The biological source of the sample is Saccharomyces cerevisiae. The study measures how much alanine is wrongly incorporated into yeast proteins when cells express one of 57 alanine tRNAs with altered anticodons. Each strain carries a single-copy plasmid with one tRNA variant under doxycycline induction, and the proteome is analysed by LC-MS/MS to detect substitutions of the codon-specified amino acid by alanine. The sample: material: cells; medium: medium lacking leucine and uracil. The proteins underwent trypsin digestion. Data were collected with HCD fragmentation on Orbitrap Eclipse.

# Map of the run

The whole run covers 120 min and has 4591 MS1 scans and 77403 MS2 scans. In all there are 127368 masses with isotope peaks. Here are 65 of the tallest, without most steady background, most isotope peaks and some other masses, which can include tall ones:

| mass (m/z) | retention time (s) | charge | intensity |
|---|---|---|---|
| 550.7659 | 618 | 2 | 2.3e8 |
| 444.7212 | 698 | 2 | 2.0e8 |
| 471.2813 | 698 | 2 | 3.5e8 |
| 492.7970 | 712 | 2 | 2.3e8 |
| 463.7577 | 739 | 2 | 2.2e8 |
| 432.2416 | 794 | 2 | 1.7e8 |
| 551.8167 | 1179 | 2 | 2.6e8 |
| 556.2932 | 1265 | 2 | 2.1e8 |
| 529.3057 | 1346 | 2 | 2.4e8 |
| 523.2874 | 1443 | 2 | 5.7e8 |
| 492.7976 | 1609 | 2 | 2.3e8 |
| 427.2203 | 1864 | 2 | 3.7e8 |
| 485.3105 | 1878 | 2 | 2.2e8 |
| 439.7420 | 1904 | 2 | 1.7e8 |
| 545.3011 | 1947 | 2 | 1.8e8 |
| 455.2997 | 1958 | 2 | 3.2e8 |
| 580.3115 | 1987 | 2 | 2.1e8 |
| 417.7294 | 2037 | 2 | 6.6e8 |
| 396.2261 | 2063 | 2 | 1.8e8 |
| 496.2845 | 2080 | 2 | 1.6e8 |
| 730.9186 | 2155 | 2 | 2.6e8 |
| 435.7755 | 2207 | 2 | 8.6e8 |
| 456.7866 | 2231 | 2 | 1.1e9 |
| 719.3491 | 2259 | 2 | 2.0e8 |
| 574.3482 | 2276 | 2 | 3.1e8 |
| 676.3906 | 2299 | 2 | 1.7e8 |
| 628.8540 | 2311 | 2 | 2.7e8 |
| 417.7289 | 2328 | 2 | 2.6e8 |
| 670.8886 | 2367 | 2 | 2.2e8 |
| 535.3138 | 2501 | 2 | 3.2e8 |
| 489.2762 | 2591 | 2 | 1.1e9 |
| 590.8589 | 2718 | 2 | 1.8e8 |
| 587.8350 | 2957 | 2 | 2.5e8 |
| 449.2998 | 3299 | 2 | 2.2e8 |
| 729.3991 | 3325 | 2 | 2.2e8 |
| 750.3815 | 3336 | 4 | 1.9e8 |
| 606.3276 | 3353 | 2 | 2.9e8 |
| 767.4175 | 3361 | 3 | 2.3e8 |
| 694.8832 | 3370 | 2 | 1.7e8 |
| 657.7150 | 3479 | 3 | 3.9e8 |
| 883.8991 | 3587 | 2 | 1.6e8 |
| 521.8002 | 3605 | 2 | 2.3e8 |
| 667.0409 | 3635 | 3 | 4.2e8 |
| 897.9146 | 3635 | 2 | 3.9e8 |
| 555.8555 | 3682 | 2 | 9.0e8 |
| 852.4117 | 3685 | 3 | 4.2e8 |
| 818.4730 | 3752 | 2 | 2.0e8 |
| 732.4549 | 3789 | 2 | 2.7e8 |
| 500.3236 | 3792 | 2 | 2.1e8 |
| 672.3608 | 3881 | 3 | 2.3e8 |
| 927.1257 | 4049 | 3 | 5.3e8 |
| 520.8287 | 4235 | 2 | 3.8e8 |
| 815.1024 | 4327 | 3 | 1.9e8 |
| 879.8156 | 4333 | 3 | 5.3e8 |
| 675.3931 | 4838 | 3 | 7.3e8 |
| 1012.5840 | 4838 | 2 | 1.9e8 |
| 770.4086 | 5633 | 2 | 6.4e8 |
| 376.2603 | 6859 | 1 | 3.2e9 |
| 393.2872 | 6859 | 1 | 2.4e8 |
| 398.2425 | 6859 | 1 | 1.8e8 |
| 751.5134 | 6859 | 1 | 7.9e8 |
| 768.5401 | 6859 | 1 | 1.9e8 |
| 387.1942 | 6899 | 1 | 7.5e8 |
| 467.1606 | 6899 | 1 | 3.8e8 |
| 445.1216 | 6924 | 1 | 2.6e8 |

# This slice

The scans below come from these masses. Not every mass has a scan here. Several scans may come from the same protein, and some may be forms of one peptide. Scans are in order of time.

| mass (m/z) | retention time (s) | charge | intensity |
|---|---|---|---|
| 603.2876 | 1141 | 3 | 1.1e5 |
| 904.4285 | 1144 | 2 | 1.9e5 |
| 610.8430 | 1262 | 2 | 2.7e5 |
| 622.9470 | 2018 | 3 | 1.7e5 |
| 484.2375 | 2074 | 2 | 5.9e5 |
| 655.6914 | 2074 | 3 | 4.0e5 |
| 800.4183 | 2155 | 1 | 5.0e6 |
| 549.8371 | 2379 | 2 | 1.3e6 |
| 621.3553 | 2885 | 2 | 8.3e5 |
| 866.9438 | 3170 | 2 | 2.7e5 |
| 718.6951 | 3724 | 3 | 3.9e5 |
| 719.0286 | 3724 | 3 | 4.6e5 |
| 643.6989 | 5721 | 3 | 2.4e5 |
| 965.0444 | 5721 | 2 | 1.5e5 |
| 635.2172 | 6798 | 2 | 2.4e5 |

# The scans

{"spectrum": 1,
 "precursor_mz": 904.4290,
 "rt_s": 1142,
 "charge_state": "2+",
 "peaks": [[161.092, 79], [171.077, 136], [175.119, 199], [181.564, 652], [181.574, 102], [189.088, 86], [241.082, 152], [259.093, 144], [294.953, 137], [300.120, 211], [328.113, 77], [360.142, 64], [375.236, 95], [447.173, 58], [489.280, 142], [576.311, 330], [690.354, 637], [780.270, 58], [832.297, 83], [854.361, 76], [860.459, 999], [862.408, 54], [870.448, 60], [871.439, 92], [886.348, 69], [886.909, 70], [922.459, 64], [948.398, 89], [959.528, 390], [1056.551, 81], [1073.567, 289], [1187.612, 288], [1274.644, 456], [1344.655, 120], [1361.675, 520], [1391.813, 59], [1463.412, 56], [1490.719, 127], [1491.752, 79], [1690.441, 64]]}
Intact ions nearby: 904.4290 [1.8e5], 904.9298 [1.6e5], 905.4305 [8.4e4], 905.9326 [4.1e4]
Peak assignments: a2 at 161.09; b2-H2O at 171.08; y1 at 175.12; b2 at 189.09; int EE-H2O at 241.08; int EE at 259.09; b3-H2O at 300.12; int TEE at 360.14; y3 at 375.24; b4 at 447.17; y4 at 489.28; y5 at 576.31; y6 at 690.35; b8-NH3 at 832.30; y7 at 860.46; b9 at 948.40; y8 at 959.53; y9-NH3 at 1056.55; y9 at 1073.57; y10 at 1187.61; y11 at 1274.64; y12-NH3 at 1344.66; y12 at 1361.68; y13 at 1490.72
Interpretation: STEESSNNVK[Acetyl]NSNSIR
Reliability: 0.99
Other contenders: none close
From: Kelch repeat-containing protein 1 (KEL1, P38853)

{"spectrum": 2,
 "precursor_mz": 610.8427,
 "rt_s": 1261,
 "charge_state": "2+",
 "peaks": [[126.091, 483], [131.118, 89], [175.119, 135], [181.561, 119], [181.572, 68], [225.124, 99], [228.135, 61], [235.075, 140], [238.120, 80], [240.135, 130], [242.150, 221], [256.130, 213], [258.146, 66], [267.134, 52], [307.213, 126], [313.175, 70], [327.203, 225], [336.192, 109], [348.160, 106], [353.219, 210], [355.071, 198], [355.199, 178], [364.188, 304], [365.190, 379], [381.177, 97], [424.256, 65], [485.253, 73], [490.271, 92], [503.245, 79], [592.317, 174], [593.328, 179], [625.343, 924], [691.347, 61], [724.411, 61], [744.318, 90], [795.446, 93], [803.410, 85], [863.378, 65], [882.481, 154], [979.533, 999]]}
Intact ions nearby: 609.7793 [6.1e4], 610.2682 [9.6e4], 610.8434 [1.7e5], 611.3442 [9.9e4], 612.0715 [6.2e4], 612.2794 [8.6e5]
Peak assignments: y1 at 175.12; b2-NH3 at 225.12; int PSA-H2O at 238.12; int SAV-H2O at 240.14; b2 at 242.15; int PSA at 256.13; int SAV at 258.15; y5++ at 313.18; int PSAV at 355.20; y9++ at 490.27; y5 at 625.34; y6 at 724.41; y7 at 795.45; y8 at 882.48; y9 at 979.53
Interpretation: IQPSAVPPQQR
Reliability: 0.95
Other contenders: none close
From: Kelch repeat-containing protein 1 (KEL1, P38853)

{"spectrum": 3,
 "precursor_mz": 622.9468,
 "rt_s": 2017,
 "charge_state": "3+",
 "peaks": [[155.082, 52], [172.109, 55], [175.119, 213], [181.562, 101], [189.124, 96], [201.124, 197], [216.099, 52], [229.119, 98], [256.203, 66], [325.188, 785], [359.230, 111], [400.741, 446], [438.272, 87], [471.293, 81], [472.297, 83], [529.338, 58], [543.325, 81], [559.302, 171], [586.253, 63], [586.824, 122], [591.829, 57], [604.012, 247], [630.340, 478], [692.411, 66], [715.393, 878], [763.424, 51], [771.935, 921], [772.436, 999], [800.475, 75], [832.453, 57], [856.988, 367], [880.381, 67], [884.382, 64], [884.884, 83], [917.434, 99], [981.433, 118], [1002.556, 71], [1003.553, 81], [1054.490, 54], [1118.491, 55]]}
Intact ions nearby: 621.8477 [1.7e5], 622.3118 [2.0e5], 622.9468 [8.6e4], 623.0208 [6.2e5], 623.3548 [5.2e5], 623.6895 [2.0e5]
Peak assignments: y1 at 175.12; a2 at 201.12; b2 at 229.12; b10-H2O++ at 586.25; y7 at 880.38; y14++ at 884.38; y14++ 13C at 884.88; y8-CH4SO at 917.43; y8 at 981.43; y9-CH4SO at 1054.49; y9 at 1118.49
Interpretation: VEEYDLHTSDIDM[Oxidation]QR
Reliability: 0.90
Other contenders: none close
From: Kelch repeat-containing protein 1 (KEL1, P38853)

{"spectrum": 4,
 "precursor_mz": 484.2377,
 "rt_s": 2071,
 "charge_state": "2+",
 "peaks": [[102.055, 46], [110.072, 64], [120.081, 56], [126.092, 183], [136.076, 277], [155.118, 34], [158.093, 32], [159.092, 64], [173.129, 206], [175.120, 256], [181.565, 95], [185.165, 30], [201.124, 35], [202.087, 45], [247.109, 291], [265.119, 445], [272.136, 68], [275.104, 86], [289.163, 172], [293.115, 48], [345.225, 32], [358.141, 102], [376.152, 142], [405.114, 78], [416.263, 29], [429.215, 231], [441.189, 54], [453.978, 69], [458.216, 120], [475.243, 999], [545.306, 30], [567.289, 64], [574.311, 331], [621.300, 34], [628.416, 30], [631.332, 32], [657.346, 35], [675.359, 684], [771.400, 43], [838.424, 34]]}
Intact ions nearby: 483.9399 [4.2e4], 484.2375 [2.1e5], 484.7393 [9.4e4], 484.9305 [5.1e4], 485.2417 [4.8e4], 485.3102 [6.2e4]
Peak assignments: a1 at 102.06; immonium Y at 136.08; y1-NH3 at 158.09; immonium W at 159.09; int TV-CO at 173.13; y1 at 175.12; int TV at 201.12; a2 at 265.12; y2-NH3 at 272.14; b2-H2O at 275.10; y2 at 289.16; b2 at 293.12; b3-H2O at 376.15; y3-NH3 at 458.22; y3 at 475.24; y4 at 574.31; y5-H2O at 657.35; y5 at 675.36; y6 at 838.42
Interpretation: EYTVWNR
Reliability: 0.99
Other contenders: none close
From: Kelch repeat-containing protein 1 (KEL1, P38853)

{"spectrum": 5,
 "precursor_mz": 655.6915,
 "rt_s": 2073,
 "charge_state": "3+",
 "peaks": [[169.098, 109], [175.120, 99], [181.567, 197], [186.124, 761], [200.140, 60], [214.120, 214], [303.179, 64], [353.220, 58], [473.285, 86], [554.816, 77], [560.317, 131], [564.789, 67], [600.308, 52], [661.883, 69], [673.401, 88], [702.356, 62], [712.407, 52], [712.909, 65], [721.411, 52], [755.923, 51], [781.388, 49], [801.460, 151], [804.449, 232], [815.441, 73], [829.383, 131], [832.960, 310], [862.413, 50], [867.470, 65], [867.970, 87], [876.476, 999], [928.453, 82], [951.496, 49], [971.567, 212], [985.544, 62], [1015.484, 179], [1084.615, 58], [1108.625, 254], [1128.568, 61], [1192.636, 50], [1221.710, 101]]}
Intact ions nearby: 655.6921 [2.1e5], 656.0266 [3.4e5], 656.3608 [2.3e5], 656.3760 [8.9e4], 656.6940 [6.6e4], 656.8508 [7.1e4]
Peak assignments: y1 at 175.12; a2 at 186.12; b2 at 214.12; y2 at 303.18; y3 at 473.29; y8++ at 554.82; y4 at 560.32; y10++ at 661.88; y5 at 673.40; y11++ at 712.41; y11++ 13C at 712.91; y12++ at 755.92; y6 at 801.46; y13++ at 804.45; y14++ at 832.96; y15-H2O++ at 867.47; y15-NH3++ at 867.97; y15++ at 876.48; y7 at 971.57; y8 at 1108.63; y9 at 1221.71
Interpretation: NVSGPSTTLHK[Acetyl]QLSK[Acetyl]QR
Reliability: 0.90
Other contenders: none close
From: Kelch repeat-containing protein 1 (KEL1, P38853)

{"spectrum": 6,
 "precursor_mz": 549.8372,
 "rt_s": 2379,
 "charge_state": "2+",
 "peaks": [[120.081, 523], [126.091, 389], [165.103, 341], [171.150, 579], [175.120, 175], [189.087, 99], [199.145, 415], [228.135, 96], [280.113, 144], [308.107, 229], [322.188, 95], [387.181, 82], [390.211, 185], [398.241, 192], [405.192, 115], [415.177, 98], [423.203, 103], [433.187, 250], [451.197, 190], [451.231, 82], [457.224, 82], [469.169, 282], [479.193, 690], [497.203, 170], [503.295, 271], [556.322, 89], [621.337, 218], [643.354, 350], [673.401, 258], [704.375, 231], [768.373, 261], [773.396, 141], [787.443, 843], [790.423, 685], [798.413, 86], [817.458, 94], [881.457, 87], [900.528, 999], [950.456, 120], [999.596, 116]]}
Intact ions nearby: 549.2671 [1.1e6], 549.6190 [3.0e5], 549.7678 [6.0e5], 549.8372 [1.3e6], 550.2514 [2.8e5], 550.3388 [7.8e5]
Peak assignments: immonium K(ac)-NH3 at 126.09; a2 at 171.15; y1 at 175.12; b2 at 199.15; y3 at 390.21; int INK[Acetyl] at 398.24; y4 at 503.30; y5 at 673.40; y6 at 787.44; y7 at 900.53; y8 at 999.60
Interpretation: VVINK[Acetyl]LTNR
Reliability: 0.99
Other contenders: none close
From: Kelch repeat-containing protein 1 (KEL1, P38853)

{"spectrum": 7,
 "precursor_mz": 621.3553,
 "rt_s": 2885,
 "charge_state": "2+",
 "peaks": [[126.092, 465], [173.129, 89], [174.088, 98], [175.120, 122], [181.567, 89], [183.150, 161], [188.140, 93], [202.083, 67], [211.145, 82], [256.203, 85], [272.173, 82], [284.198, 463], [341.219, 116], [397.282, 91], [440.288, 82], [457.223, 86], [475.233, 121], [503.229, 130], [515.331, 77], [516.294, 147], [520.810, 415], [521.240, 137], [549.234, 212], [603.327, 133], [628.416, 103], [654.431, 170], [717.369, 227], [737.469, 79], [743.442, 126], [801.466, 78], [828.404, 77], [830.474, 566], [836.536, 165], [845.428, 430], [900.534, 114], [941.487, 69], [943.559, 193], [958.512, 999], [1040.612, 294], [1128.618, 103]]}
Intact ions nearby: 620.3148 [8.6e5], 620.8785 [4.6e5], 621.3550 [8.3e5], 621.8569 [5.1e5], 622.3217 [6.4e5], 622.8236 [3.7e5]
Peak assignments: immonium K(ac)-NH3 at 126.09; int NS-CO at 174.09; y1 at 175.12; int NS at 202.08; a2 at 256.20; y2 at 272.17; b2 at 284.20; b3 at 397.28; y4 at 516.29; y5 at 603.33; y6 at 717.37; y7-NH3 at 828.40; y7 at 845.43; y8-NH3 at 941.49; y8 at 958.51; y9 at 1128.62
Interpretation: IK[Acetyl]LQNSPFPR
Reliability: 0.99
Other contenders: none close
From: Kelch repeat-containing protein 1 (KEL1, P38853)

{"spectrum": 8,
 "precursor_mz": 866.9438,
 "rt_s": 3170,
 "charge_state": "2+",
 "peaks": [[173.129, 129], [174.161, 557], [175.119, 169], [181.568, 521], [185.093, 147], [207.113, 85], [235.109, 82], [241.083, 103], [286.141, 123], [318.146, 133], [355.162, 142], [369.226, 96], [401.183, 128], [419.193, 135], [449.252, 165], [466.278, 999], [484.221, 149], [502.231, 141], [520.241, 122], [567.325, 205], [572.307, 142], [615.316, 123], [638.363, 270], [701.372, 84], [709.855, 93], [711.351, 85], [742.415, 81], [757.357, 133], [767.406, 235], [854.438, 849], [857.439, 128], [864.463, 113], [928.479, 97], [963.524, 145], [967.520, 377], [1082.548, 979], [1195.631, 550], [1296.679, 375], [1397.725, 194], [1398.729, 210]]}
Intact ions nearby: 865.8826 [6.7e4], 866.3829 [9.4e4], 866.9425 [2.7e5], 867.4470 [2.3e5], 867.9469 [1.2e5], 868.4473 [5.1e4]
Peak assignments: y1 at 175.12; a2 at 207.11; b2 at 235.11; b3-H2O at 318.15; y3 at 369.23; b4-H2O at 419.19; y4-NH3 at 449.25; y4 at 466.28; b5-H2O at 520.24; y5 at 567.33; y6 at 638.36; y7 at 767.41; y8 at 854.44; y9 at 967.52; y10 at 1082.55; y11 at 1195.63; y12 at 1296.68; y13 at 1397.73; y13 13C at 1398.73
Interpretation: FSTTTIDISEATPPPR
Reliability: 0.99
Other contenders: none close
From: Kelch repeat-containing protein 1 (KEL1, P38853)

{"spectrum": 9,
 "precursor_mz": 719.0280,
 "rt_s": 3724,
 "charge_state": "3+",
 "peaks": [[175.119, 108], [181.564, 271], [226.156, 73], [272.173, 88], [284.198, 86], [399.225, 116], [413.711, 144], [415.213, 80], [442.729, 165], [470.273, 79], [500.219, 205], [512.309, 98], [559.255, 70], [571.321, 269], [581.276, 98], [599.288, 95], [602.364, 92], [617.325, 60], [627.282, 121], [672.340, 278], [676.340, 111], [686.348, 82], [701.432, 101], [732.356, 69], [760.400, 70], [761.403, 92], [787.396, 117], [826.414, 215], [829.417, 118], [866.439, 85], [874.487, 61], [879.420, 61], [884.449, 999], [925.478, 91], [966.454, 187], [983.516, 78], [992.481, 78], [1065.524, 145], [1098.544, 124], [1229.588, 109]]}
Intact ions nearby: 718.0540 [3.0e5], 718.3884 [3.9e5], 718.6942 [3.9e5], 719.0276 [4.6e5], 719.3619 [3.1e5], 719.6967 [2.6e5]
Peak assignments: y1 at 175.12; y2 at 272.17; b2 at 284.20; b3 at 399.23; b7++ at 413.71; y8++ at 442.73; y4 at 470.27; int PGVMD at 500.22; b4 at 512.31; int K[Acetyl]DLC[Carbamidomethyl] at 559.26; y5 at 571.32; int PGVMDV at 599.29; b5 at 672.34; y6 at 686.35; y7 at 787.40; b7 at 826.41; y8-H2O at 866.44; y8 at 884.45; b8 at 925.48; y9 at 983.52; y10 at 1098.54; y11 at 1229.59
Interpretation: IK[Acetyl]DLC[Carbamidomethyl]PGVMDVPTDTPTPR via the M+1 peak
Reliability: 0.85
Other contenders: [Acetyl]-IKDLC[Carbamidomethyl]PGVMDVPTDTPTPR via the M+1 peak, 0.10
From: Kelch repeat-containing protein 1 (KEL1, P38853)

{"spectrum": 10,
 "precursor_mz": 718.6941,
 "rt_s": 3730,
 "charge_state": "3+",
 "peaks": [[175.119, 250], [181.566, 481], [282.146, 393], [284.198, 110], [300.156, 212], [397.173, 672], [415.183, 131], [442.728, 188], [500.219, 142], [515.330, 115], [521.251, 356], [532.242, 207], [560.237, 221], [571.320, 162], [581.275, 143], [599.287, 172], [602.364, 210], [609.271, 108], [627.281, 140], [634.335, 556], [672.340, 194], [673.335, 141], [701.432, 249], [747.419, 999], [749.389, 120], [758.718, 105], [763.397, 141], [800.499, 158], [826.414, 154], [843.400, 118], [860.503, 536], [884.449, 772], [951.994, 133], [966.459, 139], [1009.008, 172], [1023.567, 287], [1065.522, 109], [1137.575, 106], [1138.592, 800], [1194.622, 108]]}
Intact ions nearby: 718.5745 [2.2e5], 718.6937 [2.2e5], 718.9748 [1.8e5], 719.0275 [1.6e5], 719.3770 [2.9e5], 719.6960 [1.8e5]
Peak assignments: y1 at 175.12; b2 at 284.20; y8++ at 442.73; y5 at 571.32; b5 at 672.34; b7 at 826.41; y8 at 884.45
Interpretation: IK[Acetyl]DLC[Carbamidomethyl]PGVMDVPTDTPTPR
Reliability: 0.80
Other contenders: [Acetyl]-IKDLC[Carbamidomethyl]PGVMDVPTDTPTPR, 0.10
From: Kelch repeat-containing protein 1 (KEL1, P38853)

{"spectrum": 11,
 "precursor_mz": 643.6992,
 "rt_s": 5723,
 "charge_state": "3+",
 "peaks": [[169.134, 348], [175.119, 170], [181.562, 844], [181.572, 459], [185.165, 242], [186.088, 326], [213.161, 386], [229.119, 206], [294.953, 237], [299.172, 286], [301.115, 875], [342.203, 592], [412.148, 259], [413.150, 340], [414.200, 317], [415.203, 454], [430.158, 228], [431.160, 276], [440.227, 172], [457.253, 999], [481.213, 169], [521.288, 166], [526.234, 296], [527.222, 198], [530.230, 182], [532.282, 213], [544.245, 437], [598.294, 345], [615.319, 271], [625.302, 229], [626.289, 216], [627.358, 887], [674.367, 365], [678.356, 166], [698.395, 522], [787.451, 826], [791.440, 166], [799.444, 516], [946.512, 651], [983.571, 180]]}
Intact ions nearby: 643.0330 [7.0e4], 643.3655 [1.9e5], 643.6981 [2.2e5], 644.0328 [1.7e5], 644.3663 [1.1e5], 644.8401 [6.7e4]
Peak assignments: y1 at 175.12; y4-NH3 at 440.23; y4 at 457.25; y6 at 627.36; b4 at 674.37; y7 at 698.40; b5 at 787.45; y8 at 799.44; y9 at 946.51; b7 at 983.57
Interpretation: K[Acetyl]WFK[Acetyl]LPVFTAGIPQGR
Reliability: 0.85
Other contenders: none close
From: Kelch repeat-containing protein 1 (KEL1, P38853)

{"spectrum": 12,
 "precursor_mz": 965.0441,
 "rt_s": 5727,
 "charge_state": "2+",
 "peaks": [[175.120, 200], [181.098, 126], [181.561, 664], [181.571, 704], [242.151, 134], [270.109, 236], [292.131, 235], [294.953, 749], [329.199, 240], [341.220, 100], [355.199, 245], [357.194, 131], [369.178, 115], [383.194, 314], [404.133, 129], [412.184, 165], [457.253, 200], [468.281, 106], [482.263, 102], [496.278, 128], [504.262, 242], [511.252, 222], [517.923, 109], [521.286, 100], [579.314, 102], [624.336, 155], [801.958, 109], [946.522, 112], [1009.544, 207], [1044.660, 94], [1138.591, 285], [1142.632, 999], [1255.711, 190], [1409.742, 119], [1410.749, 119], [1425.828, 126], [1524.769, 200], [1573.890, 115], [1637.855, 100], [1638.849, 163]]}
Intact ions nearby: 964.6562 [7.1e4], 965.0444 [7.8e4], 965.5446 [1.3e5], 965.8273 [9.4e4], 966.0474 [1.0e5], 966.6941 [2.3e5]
Peak assignments: y1 at 175.12; int AGI at 242.15; a2 at 329.20; b2 at 357.19; y4 at 457.25; b3 at 504.26; y9 at 946.52; y11 at 1142.63; y12 at 1255.71; y13 at 1425.83
Interpretation: K[Acetyl]WFK[Acetyl]LPVFTAGIPQGR
Reliability: 0.40
Other contenders: none close
From: Kelch repeat-containing protein 1 (KEL1, P38853), if the peptide is right

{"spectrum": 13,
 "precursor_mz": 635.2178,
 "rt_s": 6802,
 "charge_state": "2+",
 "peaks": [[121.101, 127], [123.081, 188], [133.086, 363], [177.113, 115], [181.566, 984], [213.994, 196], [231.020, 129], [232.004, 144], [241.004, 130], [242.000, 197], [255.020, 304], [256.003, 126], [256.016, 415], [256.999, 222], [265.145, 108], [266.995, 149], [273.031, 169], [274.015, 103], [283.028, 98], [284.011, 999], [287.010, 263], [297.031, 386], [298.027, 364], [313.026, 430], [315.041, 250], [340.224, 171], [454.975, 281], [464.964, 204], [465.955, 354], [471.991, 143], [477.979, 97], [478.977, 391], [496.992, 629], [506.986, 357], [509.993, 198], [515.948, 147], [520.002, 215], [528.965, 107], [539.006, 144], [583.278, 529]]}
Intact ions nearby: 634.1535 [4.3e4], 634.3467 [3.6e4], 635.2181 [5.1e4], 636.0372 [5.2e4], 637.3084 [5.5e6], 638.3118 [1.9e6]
Peak assignments: none made
Interpretation: none found

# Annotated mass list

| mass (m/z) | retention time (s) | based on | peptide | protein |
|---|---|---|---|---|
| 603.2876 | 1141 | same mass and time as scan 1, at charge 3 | STEESSNNVK[Acetyl]NSNSIR | KEL1 |
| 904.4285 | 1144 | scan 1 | STEESSNNVK[Acetyl]NSNSIR | KEL1 |
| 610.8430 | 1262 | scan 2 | IQPSAVPPQQR | KEL1 |
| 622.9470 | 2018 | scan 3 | VEEYDLHTSDIDM[Oxidation]QR | KEL1 |
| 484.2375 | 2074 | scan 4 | EYTVWNR | KEL1 |
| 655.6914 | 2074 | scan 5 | NVSGPSTTLHK[Acetyl]QLSK[Acetyl]QR | KEL1 |
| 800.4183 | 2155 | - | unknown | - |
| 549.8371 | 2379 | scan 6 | VVINK[Acetyl]LTNR | KEL1 |
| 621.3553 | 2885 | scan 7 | IK[Acetyl]LQNSPFPR | KEL1 |
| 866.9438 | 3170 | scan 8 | FSTTTIDISEATPPPR | KEL1 |
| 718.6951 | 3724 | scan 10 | IK[Acetyl]DLC[Carbamidomethyl]PGVMDVPTDTPTPR (site uncertain) | KEL1 |
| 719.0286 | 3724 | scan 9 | IK[Acetyl]DLC[Carbamidomethyl]PGVMDVPTDTPTPR via the M+1 peak (site uncertain) | KEL1 |
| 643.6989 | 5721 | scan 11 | K[Acetyl]WFK[Acetyl]LPVFTAGIPQGR | KEL1 |
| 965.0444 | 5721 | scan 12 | K[Acetyl]WFK[Acetyl]LPVFTAGIPQGR (only a guess) | KEL1, if the peptide is right |
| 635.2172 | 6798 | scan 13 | unknown | - |

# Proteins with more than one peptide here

- Scans 1, 2, 3, 4, 5, 6, 7, 8, 9, 10 and 11: 10 peptides of Kelch repeat-containing protein 1 (KEL1, P38853). These scans cover residues 81-125, 167-182, 384-399, 425-439, 451-469, 981-989 and 1094-1109 of its 1164 residues. Scan 12 may belong here too.